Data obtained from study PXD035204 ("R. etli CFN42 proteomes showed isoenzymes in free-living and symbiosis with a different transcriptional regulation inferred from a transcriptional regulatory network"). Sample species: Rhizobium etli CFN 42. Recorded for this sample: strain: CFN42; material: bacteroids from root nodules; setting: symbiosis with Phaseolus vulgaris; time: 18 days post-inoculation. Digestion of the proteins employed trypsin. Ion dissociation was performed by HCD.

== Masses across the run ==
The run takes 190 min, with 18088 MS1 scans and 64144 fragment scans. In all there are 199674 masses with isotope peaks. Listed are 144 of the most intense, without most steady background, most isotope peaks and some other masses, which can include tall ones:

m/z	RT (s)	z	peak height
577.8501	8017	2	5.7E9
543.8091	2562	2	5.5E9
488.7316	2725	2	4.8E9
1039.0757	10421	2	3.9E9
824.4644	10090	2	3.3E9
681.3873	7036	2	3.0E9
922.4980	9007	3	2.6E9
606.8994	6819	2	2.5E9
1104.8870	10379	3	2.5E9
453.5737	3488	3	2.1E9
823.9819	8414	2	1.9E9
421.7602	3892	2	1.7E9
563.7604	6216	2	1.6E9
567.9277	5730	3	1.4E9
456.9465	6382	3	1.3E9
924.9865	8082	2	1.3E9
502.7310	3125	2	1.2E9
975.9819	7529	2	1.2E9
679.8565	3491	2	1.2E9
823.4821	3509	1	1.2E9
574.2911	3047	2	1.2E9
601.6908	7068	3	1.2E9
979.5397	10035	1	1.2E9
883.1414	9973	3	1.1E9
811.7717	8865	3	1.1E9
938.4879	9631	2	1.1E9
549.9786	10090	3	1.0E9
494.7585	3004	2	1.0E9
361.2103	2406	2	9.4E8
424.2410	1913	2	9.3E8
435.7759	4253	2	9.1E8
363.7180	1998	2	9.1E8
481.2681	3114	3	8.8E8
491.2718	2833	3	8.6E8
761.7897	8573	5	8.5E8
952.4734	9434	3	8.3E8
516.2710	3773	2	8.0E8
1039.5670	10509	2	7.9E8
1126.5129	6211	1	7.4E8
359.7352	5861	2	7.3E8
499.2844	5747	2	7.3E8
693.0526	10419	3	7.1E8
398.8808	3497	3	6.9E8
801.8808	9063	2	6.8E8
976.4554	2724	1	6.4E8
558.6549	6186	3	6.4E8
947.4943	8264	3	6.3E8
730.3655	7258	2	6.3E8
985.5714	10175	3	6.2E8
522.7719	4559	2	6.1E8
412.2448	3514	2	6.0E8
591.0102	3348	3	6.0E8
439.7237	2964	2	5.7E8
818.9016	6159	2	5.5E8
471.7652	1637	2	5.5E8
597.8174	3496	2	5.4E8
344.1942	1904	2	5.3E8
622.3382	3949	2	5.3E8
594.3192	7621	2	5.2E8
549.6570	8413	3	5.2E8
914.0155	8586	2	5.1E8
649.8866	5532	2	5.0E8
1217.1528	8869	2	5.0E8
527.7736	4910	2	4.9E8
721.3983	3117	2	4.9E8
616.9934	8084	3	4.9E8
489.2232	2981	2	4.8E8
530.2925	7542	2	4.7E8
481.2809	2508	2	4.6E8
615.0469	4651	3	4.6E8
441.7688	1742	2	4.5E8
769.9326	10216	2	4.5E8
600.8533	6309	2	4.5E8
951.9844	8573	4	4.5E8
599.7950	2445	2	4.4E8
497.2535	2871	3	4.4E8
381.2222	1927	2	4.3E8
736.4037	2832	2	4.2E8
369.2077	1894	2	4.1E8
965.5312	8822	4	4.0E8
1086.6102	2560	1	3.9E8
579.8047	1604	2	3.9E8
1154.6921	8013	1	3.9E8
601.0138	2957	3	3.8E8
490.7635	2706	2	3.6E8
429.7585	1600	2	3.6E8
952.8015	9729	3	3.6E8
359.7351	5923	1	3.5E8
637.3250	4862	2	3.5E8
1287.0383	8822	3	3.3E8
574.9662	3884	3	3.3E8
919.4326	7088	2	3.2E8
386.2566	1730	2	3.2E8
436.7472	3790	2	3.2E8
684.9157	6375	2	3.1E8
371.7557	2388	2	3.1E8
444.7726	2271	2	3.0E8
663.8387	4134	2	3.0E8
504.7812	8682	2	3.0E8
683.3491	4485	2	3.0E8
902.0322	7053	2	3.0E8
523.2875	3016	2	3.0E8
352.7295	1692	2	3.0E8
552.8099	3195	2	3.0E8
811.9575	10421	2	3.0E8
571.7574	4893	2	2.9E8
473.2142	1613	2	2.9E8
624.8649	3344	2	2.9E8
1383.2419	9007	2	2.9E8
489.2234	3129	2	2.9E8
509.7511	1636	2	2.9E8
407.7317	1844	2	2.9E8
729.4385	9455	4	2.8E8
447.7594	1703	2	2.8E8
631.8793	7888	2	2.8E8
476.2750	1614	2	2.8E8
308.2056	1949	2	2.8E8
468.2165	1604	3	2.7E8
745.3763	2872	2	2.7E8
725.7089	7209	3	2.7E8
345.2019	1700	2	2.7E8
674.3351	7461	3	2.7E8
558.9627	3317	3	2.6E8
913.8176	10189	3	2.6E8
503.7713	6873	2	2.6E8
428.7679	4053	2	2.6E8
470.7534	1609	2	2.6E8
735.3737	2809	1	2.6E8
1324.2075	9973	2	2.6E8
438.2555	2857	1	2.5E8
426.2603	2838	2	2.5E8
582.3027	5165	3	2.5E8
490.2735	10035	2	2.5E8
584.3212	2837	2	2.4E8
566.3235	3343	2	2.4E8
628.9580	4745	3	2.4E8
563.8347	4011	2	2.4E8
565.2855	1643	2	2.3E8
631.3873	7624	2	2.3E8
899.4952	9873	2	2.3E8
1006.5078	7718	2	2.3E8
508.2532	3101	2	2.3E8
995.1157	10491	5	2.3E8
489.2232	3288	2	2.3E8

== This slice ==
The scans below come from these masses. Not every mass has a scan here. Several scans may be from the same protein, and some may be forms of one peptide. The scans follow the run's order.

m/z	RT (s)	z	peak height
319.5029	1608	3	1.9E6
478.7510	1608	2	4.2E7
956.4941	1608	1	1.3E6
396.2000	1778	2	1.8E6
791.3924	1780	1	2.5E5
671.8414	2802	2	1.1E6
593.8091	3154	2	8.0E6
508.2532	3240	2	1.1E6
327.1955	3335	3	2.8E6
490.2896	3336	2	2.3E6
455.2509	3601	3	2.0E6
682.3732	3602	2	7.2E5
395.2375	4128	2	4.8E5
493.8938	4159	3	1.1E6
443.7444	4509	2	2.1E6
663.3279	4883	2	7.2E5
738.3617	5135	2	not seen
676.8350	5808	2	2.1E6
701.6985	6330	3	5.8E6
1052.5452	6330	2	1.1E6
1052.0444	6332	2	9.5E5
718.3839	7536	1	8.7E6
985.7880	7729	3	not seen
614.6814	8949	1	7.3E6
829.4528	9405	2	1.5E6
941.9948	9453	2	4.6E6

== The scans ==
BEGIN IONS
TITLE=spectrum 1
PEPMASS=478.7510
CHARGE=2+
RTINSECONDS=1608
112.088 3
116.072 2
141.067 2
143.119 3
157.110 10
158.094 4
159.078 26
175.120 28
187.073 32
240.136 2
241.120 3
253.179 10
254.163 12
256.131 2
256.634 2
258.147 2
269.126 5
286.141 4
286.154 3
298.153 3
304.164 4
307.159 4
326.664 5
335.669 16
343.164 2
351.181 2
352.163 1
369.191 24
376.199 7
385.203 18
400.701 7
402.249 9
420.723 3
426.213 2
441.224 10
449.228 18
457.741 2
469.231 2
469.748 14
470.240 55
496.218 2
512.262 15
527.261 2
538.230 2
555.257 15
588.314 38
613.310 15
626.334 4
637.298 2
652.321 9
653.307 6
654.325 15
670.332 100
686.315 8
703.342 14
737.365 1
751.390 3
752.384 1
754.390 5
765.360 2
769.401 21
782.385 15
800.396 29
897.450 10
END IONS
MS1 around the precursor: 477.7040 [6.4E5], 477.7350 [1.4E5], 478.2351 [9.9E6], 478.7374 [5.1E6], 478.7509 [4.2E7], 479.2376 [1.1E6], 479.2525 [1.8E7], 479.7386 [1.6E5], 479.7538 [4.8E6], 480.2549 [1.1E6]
Identified fragments:
- y1 +R, 175.120
- y3 +VQ, 402.249
- y5 +GE, 588.314
- y6 +D, 703.342
- y7 +P, 800.396
- y7++, 400.701
- b2 +RP, 254.163
- b3 +D, 369.191
- b4 +G, 426.213
- b5 +E, 555.257
- b6 +V, 654.325
- b7 +Q, 782.385
- y1-H2O, 157.110
- y1-NH3, 158.094
- y2-NH3, 286.154
- y6-NH3, 686.315
- b3-H2O, 351.181
- b3-NH3, 352.163
- b5-NH3, 538.230
- b5-H2O++, 269.126
- b6-NH3, 637.298
- b7-NH3, 765.360
- a5, 527.261
- a6, 626.334
- a7, 754.390
- parent-H2O++, 469.748
- parent-NH3++, 470.240
- R-NH3 immonium, 112.088
Interpretation: RPDGEVQR (firm)
Probably co-isolated: DAVGTAHER [z=2] - b2 187.073, b3 286.141, y2 304.164, b4 343.164, y3 441.224, y4 512.262, y5 613.310, y6 670.332, y7 769.401

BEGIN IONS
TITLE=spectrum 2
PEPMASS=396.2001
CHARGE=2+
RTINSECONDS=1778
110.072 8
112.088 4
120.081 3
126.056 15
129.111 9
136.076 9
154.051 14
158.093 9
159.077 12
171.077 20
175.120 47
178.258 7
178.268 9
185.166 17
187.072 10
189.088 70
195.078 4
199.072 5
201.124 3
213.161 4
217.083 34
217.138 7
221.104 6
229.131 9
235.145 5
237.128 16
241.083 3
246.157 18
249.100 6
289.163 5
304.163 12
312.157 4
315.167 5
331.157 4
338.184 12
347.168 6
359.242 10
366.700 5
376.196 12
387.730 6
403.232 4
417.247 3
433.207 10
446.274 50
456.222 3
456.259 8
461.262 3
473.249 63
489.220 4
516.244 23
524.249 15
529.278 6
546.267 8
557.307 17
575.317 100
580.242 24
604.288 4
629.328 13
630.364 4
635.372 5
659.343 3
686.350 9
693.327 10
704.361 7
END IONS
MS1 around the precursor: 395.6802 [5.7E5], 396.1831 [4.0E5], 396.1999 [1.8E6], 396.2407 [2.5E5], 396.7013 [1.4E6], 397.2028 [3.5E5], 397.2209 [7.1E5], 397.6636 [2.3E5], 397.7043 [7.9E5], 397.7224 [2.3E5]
Identified fragments:
- y1 +R, 175.120
- y2 +A, 246.157
- y3 +L, 359.242
- y4 +S, 446.274
- y5 +E, 575.317
- y6 +E, 704.361
- b2 +SE, 217.083
- y1-NH3, 158.093
- y2-NH3, 229.131
- y5-H2O, 557.307
- y6-H2O, 686.350
- b2-H2O, 199.072
- a2, 189.088
- int(SL), 201.124
- R-NH3 immonium, 112.088
Interpretation: SEESLAR (firm)

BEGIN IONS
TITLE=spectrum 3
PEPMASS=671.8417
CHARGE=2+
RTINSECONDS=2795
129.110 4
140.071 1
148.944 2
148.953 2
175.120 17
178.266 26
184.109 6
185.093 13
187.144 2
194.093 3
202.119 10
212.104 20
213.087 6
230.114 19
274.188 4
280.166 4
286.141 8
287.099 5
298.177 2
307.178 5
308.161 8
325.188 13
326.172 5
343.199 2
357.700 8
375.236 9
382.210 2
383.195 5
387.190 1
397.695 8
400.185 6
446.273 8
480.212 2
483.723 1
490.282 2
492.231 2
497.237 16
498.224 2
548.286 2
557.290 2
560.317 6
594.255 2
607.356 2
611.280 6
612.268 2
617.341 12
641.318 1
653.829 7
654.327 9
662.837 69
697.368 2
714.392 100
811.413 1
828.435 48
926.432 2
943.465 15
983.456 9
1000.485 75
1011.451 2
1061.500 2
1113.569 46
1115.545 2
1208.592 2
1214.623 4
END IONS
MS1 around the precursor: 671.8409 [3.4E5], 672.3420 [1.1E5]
Identified fragments:
- y1 +R, 175.120
- y2 +V, 274.188
- y3 +T, 375.236
- y4 +A, 446.273
- y5 +N, 560.317
- y6 +G, 617.341
- y7 +P, 714.392
- y7++, 357.700
- y8 +N, 828.435
- y9 +D, 943.465
- y10 +G, 1000.485
- y11 +I, 1113.569
- y11++, 557.290
- y12 +T, 1214.623
- b2 +QT, 230.114
- b3 +I, 343.199
- y7-NH3, 697.368
- y8-NH3, 811.413
- y9-NH3, 926.432
- y10-NH3, 983.456
- y10-NH3++, 492.231
- y11-H2O++, 548.286
- b2-H2O, 212.104
- b2-NH3, 213.087
- b3-H2O, 325.188
- b3-NH3, 326.172
- b4-H2O, 382.210
- b4-NH3, 383.195
- b5-H2O, 497.237
- b5-NH3, 498.224
- b6-H2O, 611.280
- b6-NH3, 612.268
- a2, 202.119
- parent-H2O++, 662.837
- int(IGD), 286.141
- int(GDN), 287.099
- int(TIGD), 387.190
- int(IGDN), 400.185
Interpretation: QTIGDNPGNATVR (firm)

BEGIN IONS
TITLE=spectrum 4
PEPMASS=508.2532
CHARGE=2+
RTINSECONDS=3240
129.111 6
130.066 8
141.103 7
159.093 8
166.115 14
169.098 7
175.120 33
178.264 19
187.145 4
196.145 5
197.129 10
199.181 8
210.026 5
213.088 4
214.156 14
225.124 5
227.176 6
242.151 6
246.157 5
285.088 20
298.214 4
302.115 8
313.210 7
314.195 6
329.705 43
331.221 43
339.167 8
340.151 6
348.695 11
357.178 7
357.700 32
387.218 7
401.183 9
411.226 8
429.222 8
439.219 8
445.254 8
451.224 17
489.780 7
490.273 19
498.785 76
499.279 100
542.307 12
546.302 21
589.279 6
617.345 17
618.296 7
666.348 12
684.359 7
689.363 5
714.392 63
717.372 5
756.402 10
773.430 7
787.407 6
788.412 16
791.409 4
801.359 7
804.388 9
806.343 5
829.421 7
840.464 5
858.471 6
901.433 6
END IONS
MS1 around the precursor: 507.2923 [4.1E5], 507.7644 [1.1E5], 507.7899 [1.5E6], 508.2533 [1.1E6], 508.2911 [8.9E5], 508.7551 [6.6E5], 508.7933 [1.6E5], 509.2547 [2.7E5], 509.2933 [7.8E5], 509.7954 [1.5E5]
Identified fragments:
- y1 +R, 175.120
- y2 +A, 246.157
- y4 +AQ, 445.254
- y5 +T, 546.302
- y6 +A, 617.345
- y7 +P, 714.392
- y7++, 357.700
- y8 +D, 829.421
- b2 +WD, 302.115
- y7-H2O++, 348.695
- W immonium, 159.093
Interpretation: WDPATAQAR (firm)
Probably co-isolated: QLDVLDRR [z=2] - b2 242.151, y2 331.221, b3 357.178, b6 684.359, y6 773.430, b7 840.464

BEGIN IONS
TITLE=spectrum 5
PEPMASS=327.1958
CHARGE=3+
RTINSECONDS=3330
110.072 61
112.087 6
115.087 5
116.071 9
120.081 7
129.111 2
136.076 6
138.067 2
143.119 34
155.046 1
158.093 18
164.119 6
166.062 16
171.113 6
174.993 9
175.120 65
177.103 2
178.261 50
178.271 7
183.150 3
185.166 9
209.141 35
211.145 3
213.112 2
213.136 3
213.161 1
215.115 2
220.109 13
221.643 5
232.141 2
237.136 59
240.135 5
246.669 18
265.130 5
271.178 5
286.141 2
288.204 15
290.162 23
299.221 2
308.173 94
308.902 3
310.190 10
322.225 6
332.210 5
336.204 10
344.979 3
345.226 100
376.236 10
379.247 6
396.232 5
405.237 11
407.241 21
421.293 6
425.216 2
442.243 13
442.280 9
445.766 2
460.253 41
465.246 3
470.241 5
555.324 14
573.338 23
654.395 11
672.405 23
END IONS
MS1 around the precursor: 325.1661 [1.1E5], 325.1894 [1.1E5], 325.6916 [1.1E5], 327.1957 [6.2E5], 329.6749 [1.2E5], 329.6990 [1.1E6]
Identified fragments:
- y1 +R, 175.120
- y2 +I, 288.204
- y3 +G, 345.226
- y4 +D, 460.253
- y5 +I, 573.338
- y6 +V, 672.405
- y7++ +H, 405.237
- b2 +AV, 171.113
- b3 +H, 308.173
- b4 +V, 407.241
- y1-NH3, 158.093
- y2-NH3, 271.178
- y4-H2O, 442.243
- y5-H2O, 555.324
- y6-H2O, 654.395
- y7-H2O++, 396.232
- y8-H2O++, 445.766
- b3-H2O, 290.162
- a2, 143.119
- a4, 379.247
- int(VI-CO), 185.166
- int(VH-CO), 209.141
- int(VI), 213.161
- int(VH), 237.136
- int(IDG), 286.141
- int(VHV), 336.204
- int(HVID), 465.246
- H immonium, 110.072
- R-NH3 immonium, 112.087
Interpretation: AVHVIDGIR (firm)

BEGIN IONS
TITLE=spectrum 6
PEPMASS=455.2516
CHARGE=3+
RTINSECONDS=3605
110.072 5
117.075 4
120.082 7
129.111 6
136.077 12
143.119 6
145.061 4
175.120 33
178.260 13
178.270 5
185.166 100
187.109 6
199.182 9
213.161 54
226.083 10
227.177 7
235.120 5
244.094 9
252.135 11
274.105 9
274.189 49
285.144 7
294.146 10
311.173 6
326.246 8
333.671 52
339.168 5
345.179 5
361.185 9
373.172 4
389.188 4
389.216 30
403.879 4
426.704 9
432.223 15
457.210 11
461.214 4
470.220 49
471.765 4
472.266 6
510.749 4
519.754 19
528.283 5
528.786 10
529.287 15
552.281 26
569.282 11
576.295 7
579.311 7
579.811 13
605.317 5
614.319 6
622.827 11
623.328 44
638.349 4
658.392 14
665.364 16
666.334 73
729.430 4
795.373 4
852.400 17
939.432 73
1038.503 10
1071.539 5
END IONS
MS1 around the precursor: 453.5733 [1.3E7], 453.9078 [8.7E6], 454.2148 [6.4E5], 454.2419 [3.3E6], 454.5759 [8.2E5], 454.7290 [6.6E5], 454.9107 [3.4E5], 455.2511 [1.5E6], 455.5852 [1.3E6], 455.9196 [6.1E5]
Identified fragments:
- y1 +R, 175.120
- y3 +GE, 361.185
- y4 +A, 432.223
- y5 +H, 569.282
- y5++, 285.144
- y6 +P, 666.334
- y6++, 333.671
- y7 +E, 795.373
- y8 +G, 852.400
- y8++, 426.704
- y9 +S, 939.432
- y9++, 470.220
- y10 +V, 1038.503
- y10++, 519.754
- y11++ +L, 576.295
- b2 +VL, 213.161
- b3 +L, 326.246
- y7-H2O++, 389.188
- y9-H2O++, 461.214
- y10-H2O++, 510.749
- a2, 185.166
- int(SG), 145.061
- int(VS), 187.109
- int(LL-CO), 199.182
- int(LL), 227.177
- int(PH), 235.120
- int(SGE), 274.105
- int(VSGE), 373.172
- H immonium, 110.072
Interpretation: VLLVSGEPHAGER (firm)

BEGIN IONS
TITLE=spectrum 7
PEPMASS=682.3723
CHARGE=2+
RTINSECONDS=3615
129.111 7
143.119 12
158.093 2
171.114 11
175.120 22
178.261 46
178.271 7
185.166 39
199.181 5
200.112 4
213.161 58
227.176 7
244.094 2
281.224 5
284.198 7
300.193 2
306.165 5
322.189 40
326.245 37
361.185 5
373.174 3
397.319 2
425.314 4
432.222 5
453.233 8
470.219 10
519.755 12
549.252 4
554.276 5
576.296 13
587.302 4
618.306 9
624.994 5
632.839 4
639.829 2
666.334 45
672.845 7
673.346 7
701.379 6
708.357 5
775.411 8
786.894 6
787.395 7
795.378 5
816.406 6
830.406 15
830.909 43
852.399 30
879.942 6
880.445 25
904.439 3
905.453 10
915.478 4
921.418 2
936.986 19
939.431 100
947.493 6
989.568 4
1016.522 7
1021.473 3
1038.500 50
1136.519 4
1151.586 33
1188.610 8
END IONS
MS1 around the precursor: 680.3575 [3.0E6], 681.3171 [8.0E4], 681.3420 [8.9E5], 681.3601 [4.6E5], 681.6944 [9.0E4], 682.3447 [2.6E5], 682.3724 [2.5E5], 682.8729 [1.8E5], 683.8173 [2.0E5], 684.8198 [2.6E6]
The same neutral mass as scan 6, in a different charge state and at about the same time. Recurring here: scan 6's y6, y7, y8, y9, y9++, y10, y10++ and y11++.
Identified fragments:
- y1 +R, 175.120
- y3 +GE, 361.185
- y4 +A, 432.222
- y6 +PH, 666.334
- y7 +E, 795.378
- y8 +G, 852.399
- y9 +S, 939.431
- y9++, 470.219
- y10 +V, 1038.500
- y10++, 519.755
- y11 +L, 1151.586
- y11++, 576.296
- y12++ +L, 632.839
- b2 +VL, 213.161
- b3 +L, 326.245
- b4 +V, 425.314
- y1-NH3, 158.093
- y9-H2O, 921.418
- y10-NH3, 1021.473
- a2, 185.166
- a4, 397.319
- int(LL-CO), 199.181
- int(LL), 227.176
- int(LVS), 300.193
- int(VSGE), 373.174
Interpretation: VLLVSGEPHAGER (firm)

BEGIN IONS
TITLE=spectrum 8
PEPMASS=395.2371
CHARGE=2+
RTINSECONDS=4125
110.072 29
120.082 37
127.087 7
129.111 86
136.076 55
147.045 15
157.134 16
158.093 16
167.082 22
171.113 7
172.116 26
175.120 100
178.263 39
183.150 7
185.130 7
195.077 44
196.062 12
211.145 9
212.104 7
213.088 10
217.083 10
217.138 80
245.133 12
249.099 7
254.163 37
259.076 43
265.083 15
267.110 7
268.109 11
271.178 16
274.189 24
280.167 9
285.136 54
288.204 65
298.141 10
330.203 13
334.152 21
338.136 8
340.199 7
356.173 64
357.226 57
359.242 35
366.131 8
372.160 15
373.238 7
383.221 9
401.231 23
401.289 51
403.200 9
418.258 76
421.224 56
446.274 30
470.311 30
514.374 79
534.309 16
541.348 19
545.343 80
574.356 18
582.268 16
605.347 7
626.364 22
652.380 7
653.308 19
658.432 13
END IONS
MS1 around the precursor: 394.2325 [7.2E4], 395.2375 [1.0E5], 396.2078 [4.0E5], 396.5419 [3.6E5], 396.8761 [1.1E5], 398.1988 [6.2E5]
Identified fragments:
- y1 +R, 175.120
- y2 +L, 288.204
- y5 +GTV, 545.343
- y6 +L, 658.432
- b2 +ML, 245.133
- b4 +GT, 403.200
- y1-NH3, 158.093
- y2-NH3, 271.178
- y4-H2O, 470.311
- a2, 217.138
Interpretation: MLGTVLR (fair)
Probably co-isolated: FHAPEAIM(ox)VR [z=3] - y2 274.189, b2 285.136, b3 356.173, y3 421.224, y4 534.309, b5 582.268, y5 605.347, b6 653.308

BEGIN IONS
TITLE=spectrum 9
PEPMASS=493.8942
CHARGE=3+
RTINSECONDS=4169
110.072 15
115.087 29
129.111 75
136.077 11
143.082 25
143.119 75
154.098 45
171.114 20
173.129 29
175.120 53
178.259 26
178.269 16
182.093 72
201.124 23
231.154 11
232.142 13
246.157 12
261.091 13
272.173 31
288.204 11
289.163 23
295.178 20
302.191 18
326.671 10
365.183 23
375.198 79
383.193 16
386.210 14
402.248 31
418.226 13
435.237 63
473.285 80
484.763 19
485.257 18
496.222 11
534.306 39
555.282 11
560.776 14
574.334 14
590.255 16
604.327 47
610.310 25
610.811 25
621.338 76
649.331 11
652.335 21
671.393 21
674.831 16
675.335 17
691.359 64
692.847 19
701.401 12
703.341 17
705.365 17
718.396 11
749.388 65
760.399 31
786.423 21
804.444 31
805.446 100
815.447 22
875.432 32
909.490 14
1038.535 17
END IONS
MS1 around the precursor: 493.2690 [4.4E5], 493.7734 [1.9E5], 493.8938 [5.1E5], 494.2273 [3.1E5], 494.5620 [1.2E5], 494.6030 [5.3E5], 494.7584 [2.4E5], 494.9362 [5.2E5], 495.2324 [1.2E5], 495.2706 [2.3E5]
Identified fragments:
- y1 +R, 175.120
- y2 +G, 232.142
- y3 +W, 418.226
- y4 +H, 555.282
- y5 +P, 652.335
- y5++, 326.671
- y6 +P, 749.388
- y6++, 375.198
- b2 +GL, 171.114
- a2, 143.119
- H immonium, 110.072
Interpretation: GLDGSGEDPPHWGR (firm)

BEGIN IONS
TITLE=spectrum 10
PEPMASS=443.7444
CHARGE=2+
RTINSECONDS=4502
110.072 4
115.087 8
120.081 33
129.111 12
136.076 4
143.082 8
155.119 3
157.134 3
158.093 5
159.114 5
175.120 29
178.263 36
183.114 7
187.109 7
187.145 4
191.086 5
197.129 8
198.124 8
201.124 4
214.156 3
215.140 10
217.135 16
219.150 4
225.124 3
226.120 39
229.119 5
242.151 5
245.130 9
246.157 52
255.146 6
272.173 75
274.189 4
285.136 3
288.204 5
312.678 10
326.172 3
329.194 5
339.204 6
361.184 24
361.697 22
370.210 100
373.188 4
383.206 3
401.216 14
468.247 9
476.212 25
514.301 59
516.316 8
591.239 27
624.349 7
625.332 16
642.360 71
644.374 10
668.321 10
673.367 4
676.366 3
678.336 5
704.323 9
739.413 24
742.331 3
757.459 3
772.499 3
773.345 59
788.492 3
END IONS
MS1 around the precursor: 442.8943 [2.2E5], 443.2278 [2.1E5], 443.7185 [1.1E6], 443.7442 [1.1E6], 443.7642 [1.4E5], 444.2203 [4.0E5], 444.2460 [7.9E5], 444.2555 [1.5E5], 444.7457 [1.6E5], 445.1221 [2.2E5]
Identified fragments:
- y1 +R, 175.120
- y2 +P, 272.173
- y3 +E, 401.216
- y4 +I, 514.301
- y5 +Q, 642.360
- y6 +P, 739.413
- y6++, 370.210
- b2 +FP, 245.130
- b3 +Q, 373.188
- y1-NH3, 158.093
- y2-NH3, 255.146
- y3-H2O, 383.206
- y5-H2O, 624.349
- y5-NH3, 625.332
- y5-H2O++, 312.678
- y6-NH3++, 361.697
- a2, 217.135
- int(PQ-CO), 198.124
- int(QI-CO), 214.156
- int(PQ), 226.120
- int(QI), 242.151
- int(PQI), 339.204
- int(PQIE), 468.247
- F immonium, 120.081
Interpretation: FPQIEPR (firm)

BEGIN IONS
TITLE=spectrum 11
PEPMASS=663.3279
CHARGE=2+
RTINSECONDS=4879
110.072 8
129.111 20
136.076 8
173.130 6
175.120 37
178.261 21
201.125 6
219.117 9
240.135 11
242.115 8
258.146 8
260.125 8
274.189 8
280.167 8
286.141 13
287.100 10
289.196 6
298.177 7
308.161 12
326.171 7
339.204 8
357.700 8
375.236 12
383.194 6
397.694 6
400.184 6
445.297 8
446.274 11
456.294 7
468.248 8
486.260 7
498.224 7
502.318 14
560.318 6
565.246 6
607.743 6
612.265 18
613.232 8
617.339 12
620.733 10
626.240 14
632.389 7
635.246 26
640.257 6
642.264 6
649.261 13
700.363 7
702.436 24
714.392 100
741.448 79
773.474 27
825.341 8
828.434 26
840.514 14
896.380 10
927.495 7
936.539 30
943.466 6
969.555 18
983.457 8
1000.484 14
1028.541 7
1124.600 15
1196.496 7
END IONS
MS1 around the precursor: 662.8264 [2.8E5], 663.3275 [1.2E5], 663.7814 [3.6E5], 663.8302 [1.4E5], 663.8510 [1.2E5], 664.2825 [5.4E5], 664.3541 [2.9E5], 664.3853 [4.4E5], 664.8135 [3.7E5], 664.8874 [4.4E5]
Against scan 3, this peptide measures about 17.03 Da lighter. Recurring here: scan 3's y4, y5, y6, y7, y7++, y8, y9 and y10. Shifted by that mass: that scan's b3 to 326.171.
Identified fragments:
- y1 +R, 175.120
- y2 +V, 274.189
- y3 +T, 375.236
- y4 +A, 446.274
- y5 +N, 560.318
- y6 +G, 617.339
- y7 +P, 714.392
- y7++, 357.700
- y8 +N, 828.434
- y9 +D, 943.466
- y10 +G, 1000.484
- b3 +(pyro)-QTI, 326.171
- b4 +G, 383.194
- b5 +D, 498.224
- b6 +N, 612.265
- y10-NH3, 983.457
- b3-H2O, 308.161
- a3, 298.177
- int(IGD), 286.141
- int(GDN), 287.100
- int(IGDN), 400.184
Interpretation: (pyro)-QTIGDNPGNATVR (firm)

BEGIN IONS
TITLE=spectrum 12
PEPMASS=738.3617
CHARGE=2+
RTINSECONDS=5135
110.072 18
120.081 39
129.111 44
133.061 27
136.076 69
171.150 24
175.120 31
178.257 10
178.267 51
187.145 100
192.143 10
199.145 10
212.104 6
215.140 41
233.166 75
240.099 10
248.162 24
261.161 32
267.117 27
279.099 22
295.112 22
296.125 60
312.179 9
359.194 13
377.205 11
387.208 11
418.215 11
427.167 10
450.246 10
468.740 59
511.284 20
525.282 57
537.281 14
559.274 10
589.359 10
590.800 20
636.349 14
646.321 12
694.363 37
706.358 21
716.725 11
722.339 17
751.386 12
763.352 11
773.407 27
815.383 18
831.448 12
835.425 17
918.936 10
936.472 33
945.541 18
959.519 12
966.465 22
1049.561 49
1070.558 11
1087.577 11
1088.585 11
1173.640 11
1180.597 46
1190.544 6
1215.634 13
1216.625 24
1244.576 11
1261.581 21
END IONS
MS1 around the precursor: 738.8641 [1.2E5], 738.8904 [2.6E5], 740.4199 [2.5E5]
Identified fragments:
- y1 +N, 133.061
- y2 +Y, 296.125
- y3 +M, 427.167
- y10, 1190.544
- y11 +A, 1261.581
- b2 +TL, 215.140
- b6, 537.281
- b7 +V, 636.349
- b8 +H, 773.407
- b8++, 387.208
- b9 +Y, 936.472
- b9++, 468.740
- b10 +L, 1049.561
- b10++, 525.282
- b11 +M, 1180.597
- b11++, 590.800
- y2-NH3, 279.099
- a2, 187.145
- int(MY-CO), 267.117
- int(MY), 295.112
- H immonium, 110.072
- Y immonium, 136.076
Interpretation: TLAGGHVHYLMYN (firm)

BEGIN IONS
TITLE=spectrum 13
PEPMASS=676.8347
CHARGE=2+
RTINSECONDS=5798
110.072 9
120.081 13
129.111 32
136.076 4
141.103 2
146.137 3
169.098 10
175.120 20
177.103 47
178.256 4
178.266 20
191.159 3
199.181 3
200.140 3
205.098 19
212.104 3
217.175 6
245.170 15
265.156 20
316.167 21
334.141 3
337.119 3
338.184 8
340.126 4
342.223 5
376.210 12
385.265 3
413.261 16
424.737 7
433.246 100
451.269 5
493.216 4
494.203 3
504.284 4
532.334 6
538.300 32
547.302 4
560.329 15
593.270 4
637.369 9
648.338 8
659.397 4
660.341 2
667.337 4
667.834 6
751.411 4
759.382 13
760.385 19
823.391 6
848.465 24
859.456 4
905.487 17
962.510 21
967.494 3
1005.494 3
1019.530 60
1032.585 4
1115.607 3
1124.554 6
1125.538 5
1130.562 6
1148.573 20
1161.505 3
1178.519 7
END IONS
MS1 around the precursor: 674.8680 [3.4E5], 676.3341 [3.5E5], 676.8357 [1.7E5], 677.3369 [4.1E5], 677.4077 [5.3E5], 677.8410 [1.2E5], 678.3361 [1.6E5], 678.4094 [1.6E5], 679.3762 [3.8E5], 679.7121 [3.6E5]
Identified fragments:
- y1 +R, 175.120
- y2 +Y, 338.184
- y3 +L, 451.269
- y4 +S, 538.300
- y5 +V, 637.369
- y6 +N, 751.411
- y6++, 376.210
- y7 +P, 848.465
- y7++, 424.737
- y8 +G, 905.487
- y9 +G, 962.510
- y10 +G, 1019.530
- y11 +E, 1148.573
- b2 +GF, 205.098
- b3 +E, 334.141
- y11-H2O, 1130.562
- a2, 177.103
- parent-H2O++, 667.834
- int(PN), 212.104
- F immonium, 120.081
- Y immonium, 136.076
Interpretation: GFEGGGPNVSLYR (firm)

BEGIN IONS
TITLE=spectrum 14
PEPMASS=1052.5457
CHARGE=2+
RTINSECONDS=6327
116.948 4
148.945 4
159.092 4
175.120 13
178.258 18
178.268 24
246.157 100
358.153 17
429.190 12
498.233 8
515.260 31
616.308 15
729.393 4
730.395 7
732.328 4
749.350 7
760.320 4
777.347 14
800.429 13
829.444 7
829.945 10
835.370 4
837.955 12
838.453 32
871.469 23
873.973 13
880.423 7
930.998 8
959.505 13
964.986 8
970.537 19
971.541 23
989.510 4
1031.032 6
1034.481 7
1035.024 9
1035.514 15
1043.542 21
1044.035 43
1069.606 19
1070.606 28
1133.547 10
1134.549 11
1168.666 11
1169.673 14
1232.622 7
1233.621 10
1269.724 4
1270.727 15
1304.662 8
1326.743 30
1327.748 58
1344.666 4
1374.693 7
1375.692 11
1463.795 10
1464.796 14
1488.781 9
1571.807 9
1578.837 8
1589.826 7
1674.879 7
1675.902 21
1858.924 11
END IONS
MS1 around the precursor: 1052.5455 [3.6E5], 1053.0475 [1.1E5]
Identified fragments:
- y1 +R, 175.120
- y2 +A, 246.157
- y5 +PGD, 515.260
- y6 +T, 616.308
- y7 +L, 729.393
- y8 +A, 800.429
- y9 +A, 871.469
- y10 +V, 970.537
- y11 +V, 1069.606
- y12 +V, 1168.666
- y13 +T, 1269.724
- y14 +G, 1326.743
- y15 +H, 1463.795
- y17++ +PN, 837.955
- b3 +WGN, 358.153
- b4 +A, 429.190
- b7 +PNH, 777.347
- b10 +GTV, 1034.481
- b11 +V, 1133.547
- b12 +V, 1232.622
- b14 +AA, 1374.693
- b20++, 964.986
- y5-NH3, 498.233
- y17-NH3++, 829.444
- b7-NH3, 760.320
- b16-NH3, 1571.807
- a7, 749.350
- W immonium, 159.092
- y7 iso1, 730.395
- y17-NH3++ iso1, 829.945
- y17++ iso1, 838.453
- y10 iso1, 971.541
- y11 iso1, 1070.606
- b11 iso1, 1134.549
- y12 iso1, 1169.673
- b12 iso1, 1233.621
- y13 iso1, 1270.727
- y14 iso1, 1327.748
- b14 iso1, 1375.692
- y15 iso1, 1464.796
Interpretation: WGNAPNHGTVVVAALTPGDAR picked at isotope +1 (firm)

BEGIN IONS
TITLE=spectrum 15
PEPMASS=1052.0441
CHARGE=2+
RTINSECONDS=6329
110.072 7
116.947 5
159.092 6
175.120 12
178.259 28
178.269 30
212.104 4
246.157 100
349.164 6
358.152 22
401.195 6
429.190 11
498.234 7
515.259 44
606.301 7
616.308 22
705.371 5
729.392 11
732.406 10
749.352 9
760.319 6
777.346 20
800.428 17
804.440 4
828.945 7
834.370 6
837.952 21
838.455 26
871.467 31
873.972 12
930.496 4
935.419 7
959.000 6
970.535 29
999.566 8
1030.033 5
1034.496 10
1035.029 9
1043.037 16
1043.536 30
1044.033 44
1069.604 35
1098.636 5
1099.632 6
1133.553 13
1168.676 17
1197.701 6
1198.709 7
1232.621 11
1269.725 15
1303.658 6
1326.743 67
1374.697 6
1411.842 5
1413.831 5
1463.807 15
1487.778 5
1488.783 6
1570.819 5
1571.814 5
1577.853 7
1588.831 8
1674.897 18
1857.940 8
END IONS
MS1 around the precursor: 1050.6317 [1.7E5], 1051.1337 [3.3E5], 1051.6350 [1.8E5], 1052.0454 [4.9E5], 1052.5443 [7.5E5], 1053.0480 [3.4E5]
Identified fragments:
- y1 +R, 175.120
- y2 +A, 246.157
- y5 +PGD, 515.259
- y6 +T, 616.308
- y7 +L, 729.392
- y8 +A, 800.428
- y9 +A, 871.467
- y10 +V, 970.535
- y11 +V, 1069.604
- y12 +V, 1168.676
- y13 +T, 1269.725
- y14 +G, 1326.743
- y15 +H, 1463.807
- y15++, 732.406
- y16 +N, 1577.853
- y17 +P, 1674.897
- y17++, 837.952
- y19++ +NA, 930.496
- y20++ +G, 959.000
- b3 +WGN, 358.152
- b4 +A, 429.190
- b7 +PNH, 777.346
- b8 +G, 834.370
- b9 +T, 935.419
- b11 +VV, 1133.553
- b12 +V, 1232.621
- b13 +A, 1303.658
- b14 +A, 1374.697
- b15 +L, 1487.778
- b16 +T, 1588.831
- b19 +PGD, 1857.940
- y5-NH3, 498.234
- y17-H2O++, 828.945
- b7-NH3, 760.319
- b16-H2O, 1570.819
- b16-NH3, 1571.814
- a4, 401.195
- a7, 749.352
- parent-H2O++, 1043.037
- parent-NH3++, 1043.536
- int(PN), 212.104
- int(PNH), 349.164
- int(PNHGTV), 606.301
- H immonium, 110.072
- W immonium, 159.092
- y17++ iso1, 838.455
- parent-NH3++ iso1, 1044.033
- b15 iso1, 1488.783
Interpretation: WGNAPNHGTVVVAALTPGDAR (firm)

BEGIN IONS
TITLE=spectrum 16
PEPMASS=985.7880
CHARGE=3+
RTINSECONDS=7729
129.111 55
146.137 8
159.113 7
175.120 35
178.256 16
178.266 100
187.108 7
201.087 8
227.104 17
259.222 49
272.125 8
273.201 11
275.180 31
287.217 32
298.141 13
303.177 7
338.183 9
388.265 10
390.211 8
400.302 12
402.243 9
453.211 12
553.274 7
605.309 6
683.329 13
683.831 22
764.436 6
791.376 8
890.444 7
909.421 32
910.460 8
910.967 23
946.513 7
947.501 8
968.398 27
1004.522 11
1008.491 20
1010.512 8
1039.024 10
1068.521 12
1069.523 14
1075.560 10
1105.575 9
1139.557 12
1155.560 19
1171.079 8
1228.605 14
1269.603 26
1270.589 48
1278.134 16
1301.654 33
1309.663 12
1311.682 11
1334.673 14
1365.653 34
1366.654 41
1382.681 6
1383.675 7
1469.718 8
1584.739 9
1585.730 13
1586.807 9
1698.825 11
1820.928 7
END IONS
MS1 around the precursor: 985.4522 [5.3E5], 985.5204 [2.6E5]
Identified fragments:
- y1 +R, 175.120
- y2 +Y, 338.183
- y9, 1068.521
- y10 +A, 1139.557
- y12 +PE, 1365.653
- y12++, 683.329
- b2 +SV, 187.108
- y8-CH4SO, 947.501
- y9-CH4SO, 1004.522
- y10-CH4SO, 1075.560
- y12-CH4SO, 1301.654
- b3-H2O, 298.141
- a2, 159.113
- y12++ iso1, 683.831
- y9 iso1, 1069.523
- y12 iso1, 1366.654
Interpretation: SVESQAQMQDAAAEAAPEAGGEM(ox)LNIYR picked at isotope +2 (tentative)

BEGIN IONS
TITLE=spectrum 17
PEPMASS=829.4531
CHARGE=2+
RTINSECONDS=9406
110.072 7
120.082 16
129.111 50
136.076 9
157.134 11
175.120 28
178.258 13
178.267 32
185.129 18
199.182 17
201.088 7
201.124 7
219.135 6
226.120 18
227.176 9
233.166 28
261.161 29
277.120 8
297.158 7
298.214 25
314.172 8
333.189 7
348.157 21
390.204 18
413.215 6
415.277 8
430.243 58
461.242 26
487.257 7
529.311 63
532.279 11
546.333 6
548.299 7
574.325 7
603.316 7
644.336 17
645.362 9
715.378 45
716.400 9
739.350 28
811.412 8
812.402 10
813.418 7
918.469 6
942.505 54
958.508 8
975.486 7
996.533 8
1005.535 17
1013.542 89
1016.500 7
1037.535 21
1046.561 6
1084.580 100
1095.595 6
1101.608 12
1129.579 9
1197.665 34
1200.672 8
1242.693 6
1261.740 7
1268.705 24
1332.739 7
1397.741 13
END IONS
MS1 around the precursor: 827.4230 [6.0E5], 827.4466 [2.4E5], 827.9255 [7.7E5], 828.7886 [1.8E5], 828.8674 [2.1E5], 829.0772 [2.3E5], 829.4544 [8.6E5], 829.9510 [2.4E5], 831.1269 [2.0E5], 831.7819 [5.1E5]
Identified fragments:
- y1 +R, 175.120
- y3 +SA, 333.189
- y4 +P, 430.243
- y5 +V, 529.311
- y6 +D, 644.336
- y7 +A, 715.378
- y9 +NI, 942.505
- y10 +A, 1013.542
- y11 +A, 1084.580
- y12 +L, 1197.665
- y13 +A, 1268.705
- y14 +E, 1397.741
- b2 +LF, 261.161
- b3 +E, 390.204
- b4 +A, 461.242
- b5 +L, 574.325
- b6 +A, 645.362
- b7 +A, 716.400
- y4-NH3, 413.215
- b8-NH3, 813.418
- a2, 233.166
- a5, 546.333
- int(AL-CO), 157.134
- int(AL), 185.129
- int(EA), 201.088
- int(FE), 277.120
- int(EAL), 314.172
- int(FEA), 348.157
- F immonium, 120.082
Interpretation: LFEALAANIADVPSAR (firm)

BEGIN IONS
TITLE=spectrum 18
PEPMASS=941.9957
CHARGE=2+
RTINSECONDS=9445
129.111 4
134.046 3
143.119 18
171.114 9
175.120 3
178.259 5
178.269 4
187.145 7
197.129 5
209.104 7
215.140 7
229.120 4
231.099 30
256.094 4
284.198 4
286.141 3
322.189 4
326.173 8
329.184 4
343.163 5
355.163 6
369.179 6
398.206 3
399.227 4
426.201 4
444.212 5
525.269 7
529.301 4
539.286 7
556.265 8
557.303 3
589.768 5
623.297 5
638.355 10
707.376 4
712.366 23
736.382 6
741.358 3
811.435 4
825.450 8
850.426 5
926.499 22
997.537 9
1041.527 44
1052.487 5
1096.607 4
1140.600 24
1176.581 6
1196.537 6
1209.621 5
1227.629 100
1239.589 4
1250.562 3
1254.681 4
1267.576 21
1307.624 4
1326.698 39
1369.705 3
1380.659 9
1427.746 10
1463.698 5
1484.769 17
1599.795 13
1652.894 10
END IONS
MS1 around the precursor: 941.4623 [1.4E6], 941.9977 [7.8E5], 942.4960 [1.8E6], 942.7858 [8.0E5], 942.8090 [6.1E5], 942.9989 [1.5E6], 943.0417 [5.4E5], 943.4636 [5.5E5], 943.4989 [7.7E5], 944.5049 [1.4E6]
Identified fragments:
- y1 +D, 134.046
- y2 +P, 231.099
- y5 +PVE, 556.265
- y6 +R, 712.366
- y7 +I, 825.450
- y8 +T, 926.499
- y9 +D, 1041.527
- y10 +V, 1140.600
- y11 +S, 1227.629
- y12 +V, 1326.698
- y13 +T, 1427.746
- y14 +G, 1484.769
- y15 +D, 1599.795
- b2 +GI, 171.114
- b3 +L, 284.198
- b4 +D, 399.227
- b16, 1652.894
- y11-H2O, 1209.621
- b6-H2O, 539.286
- b7-H2O, 638.355
- a2, 143.119
- int(TI-CO), 187.145
- int(PV), 197.129
- int(TI), 215.140
- int(LD), 229.120
- int(LDG), 286.141
- int(PVE), 326.173
Interpretation: GILDGTVSVDTIRPVEPD (firm)

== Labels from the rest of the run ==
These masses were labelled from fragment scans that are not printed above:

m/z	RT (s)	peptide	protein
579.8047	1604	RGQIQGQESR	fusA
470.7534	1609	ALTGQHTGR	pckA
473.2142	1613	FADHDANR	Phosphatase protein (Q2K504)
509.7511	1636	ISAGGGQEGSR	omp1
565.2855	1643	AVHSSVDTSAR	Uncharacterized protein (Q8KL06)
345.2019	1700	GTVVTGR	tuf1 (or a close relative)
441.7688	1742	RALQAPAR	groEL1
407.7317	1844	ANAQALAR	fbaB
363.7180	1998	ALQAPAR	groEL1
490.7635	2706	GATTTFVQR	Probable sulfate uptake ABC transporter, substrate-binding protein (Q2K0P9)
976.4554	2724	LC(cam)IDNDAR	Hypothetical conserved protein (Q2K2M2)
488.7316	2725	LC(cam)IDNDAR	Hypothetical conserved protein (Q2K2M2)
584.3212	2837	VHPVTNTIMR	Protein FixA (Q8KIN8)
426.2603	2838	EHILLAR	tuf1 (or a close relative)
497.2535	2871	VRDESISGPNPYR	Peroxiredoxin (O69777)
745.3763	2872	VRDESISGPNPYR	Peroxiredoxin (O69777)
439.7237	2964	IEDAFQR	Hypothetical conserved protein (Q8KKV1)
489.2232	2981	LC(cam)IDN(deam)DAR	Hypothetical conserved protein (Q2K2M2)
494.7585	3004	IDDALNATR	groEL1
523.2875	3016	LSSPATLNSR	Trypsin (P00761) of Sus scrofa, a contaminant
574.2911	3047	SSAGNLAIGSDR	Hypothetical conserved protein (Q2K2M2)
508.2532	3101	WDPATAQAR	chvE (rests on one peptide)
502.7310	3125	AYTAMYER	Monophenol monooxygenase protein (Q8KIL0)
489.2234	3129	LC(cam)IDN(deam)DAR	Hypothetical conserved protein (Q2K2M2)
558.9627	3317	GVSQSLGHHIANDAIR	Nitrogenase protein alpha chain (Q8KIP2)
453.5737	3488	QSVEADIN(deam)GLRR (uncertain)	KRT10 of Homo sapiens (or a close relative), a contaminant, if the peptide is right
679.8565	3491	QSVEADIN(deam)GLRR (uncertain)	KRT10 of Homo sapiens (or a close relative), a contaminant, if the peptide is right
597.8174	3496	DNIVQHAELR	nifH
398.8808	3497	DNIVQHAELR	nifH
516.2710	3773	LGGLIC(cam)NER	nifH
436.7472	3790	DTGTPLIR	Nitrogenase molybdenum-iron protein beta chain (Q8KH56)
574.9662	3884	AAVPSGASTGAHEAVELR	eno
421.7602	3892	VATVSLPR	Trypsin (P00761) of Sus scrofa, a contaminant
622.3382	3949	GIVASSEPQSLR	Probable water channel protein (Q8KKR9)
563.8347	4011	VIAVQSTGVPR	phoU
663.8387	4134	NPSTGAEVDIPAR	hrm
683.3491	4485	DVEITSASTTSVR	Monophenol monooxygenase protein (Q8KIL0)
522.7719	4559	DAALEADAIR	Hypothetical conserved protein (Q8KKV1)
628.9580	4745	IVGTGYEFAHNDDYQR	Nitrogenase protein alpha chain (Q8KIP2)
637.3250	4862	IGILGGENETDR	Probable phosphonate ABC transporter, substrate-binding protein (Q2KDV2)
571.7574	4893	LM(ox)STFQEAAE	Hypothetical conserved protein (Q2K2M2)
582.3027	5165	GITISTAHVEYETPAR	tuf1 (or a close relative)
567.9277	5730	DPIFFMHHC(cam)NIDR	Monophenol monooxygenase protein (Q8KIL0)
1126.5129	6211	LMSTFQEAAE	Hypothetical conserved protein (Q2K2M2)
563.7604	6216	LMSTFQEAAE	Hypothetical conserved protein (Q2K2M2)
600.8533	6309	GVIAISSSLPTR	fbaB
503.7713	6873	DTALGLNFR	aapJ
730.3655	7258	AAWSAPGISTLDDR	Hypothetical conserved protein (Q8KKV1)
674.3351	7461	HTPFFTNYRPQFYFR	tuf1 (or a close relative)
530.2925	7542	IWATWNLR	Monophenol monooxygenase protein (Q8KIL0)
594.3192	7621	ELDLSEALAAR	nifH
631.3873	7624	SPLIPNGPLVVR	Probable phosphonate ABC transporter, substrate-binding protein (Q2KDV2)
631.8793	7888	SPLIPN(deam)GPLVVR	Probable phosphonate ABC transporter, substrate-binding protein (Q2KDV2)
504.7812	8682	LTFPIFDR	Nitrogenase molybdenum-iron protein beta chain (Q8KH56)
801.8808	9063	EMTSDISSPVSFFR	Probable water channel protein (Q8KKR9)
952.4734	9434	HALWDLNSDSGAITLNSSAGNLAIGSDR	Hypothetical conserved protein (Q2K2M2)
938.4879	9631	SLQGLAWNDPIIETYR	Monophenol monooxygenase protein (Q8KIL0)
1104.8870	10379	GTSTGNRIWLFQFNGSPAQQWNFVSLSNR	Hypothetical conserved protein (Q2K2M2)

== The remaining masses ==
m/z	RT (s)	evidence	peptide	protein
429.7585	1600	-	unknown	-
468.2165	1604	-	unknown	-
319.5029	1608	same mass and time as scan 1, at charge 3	RPDGEVQR	Inositol monophosphatase protein (Q2K7U8)
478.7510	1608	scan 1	RPDGEVQR	Inositol monophosphatase protein (Q2K7U8)
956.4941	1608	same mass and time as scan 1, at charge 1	RPDGEVQR	Inositol monophosphatase protein (Q2K7U8)
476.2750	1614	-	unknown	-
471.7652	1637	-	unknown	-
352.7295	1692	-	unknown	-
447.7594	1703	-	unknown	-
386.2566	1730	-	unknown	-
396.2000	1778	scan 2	SEESLAR	Probable zinc-dependent oxidoreductase protein (Q2JZT1)
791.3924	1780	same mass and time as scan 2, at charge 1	SEESLAR	Probable zinc-dependent oxidoreductase protein (Q2JZT1)
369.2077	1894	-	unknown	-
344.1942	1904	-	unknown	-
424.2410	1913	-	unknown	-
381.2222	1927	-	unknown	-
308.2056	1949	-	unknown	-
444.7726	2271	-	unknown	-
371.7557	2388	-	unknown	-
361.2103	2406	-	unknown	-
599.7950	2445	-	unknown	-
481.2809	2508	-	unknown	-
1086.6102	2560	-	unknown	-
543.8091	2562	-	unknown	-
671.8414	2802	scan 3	QTIGDNPGNATVR	Hypothetical conserved protein (Q2K5R4)
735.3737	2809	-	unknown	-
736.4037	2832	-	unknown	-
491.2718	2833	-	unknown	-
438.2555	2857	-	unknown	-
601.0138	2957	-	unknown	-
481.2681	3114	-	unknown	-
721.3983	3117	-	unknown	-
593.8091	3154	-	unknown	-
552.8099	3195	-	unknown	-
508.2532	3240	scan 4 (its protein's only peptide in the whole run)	WDPATAQAR	chvE (rests on one peptide)
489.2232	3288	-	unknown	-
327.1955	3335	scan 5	AVHVIDGIR	Hypothetical conserved protein (Q2K5R4)
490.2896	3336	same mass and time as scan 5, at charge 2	AVHVIDGIR	Hypothetical conserved protein (Q2K5R4)
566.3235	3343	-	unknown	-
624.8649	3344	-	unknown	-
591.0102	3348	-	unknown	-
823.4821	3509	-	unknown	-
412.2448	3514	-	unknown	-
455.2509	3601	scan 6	VLLVSGEPHAGER	Hypothetical conserved protein (Q2K5R4)
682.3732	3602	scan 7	VLLVSGEPHAGER	Hypothetical conserved protein (Q2K5R4)
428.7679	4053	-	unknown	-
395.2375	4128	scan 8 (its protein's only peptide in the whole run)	MLGTVLR (uncertain)	Putative dehydrogenase protein (B3PSP1), if the peptide is right (rests on one peptide)
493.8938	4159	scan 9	GLDGSGEDPPHWGR	Hypothetical conserved protein (Q2K5R4)
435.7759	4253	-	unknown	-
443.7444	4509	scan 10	FPQIEPR	Hypothetical conserved protein (Q2K5R4)
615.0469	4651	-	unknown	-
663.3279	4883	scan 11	(pyro)-QTIGDNPGNATVR	Hypothetical conserved protein (Q2K5R4)
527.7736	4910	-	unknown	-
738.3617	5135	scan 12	TLAGGHVHYLMYN	Inositol monophosphatase protein (Q2K7U8)
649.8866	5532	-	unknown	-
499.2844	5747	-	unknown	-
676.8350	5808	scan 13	GFEGGGPNVSLYR	Hypothetical conserved protein (Q2K5R4)
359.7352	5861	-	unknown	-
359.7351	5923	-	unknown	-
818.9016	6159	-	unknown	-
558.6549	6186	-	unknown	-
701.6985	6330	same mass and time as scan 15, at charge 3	WGNAPNHGTVVVAALTPGDAR	Hypothetical conserved protein (Q2JZ30)
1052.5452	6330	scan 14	WGNAPNHGTVVVAALTPGDAR picked at isotope +1	Hypothetical conserved protein (Q2JZ30)
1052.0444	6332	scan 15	WGNAPNHGTVVVAALTPGDAR	Hypothetical conserved protein (Q2JZ30)
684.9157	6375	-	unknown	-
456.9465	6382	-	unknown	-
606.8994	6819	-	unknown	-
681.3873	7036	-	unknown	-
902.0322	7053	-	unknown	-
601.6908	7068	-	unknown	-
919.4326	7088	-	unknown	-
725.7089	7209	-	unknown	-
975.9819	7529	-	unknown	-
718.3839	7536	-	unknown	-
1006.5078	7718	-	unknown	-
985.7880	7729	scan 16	SVESQAQMQDAAAEAAPEAGGEM(ox)LNIYR picked at isotope +2 (uncertain)	Hypothetical conserved protein (Q2JZ30), if the peptide is right
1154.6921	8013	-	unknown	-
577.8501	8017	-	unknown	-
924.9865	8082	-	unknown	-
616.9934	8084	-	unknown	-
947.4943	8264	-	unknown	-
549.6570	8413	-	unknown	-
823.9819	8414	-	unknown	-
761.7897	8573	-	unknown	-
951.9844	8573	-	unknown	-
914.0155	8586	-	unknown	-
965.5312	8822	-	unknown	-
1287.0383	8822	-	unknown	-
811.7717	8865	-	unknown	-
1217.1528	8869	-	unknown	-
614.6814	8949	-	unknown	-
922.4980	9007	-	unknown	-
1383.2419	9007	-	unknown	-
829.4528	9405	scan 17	LFEALAANIADVPSAR	Hypothetical conserved protein (Q2K5R4)
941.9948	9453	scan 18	GILDGTVSVDTIRPVEPD	Hypothetical conserved protein (Q2JZ30)
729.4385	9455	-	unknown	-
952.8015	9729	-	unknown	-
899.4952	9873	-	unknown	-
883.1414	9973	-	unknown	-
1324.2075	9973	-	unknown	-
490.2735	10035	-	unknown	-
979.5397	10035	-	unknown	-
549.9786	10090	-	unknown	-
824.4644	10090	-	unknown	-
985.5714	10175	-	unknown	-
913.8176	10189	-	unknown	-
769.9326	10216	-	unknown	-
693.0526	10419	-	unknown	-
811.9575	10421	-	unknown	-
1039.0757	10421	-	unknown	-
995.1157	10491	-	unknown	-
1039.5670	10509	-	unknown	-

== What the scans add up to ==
- Scans 1 and 12: 2 peptides of Inositol monophosphatase protein (RHE_CH02308, Q2K7U8). These scans cover residues 147-154 and 205-217 of its 274 residues.
- Scans 3, 5, 6, 7, 9, 10, 11, 13 and 17: 7 peptides of Hypothetical conserved protein (RHE_CH03055, Q2K5R4). These scans cover residues 100-106, 123-138, 267-275, 280-292, 429-442, 491-503 and 534-546 of its 690 residues.
- Scans 14, 15 and 18: 2 peptides of Hypothetical conserved protein (RHE_PF00266, Q2JZ30). These scans cover residues 63-83 and 133-150 of its 150 residues. Scan 16 may belong here too.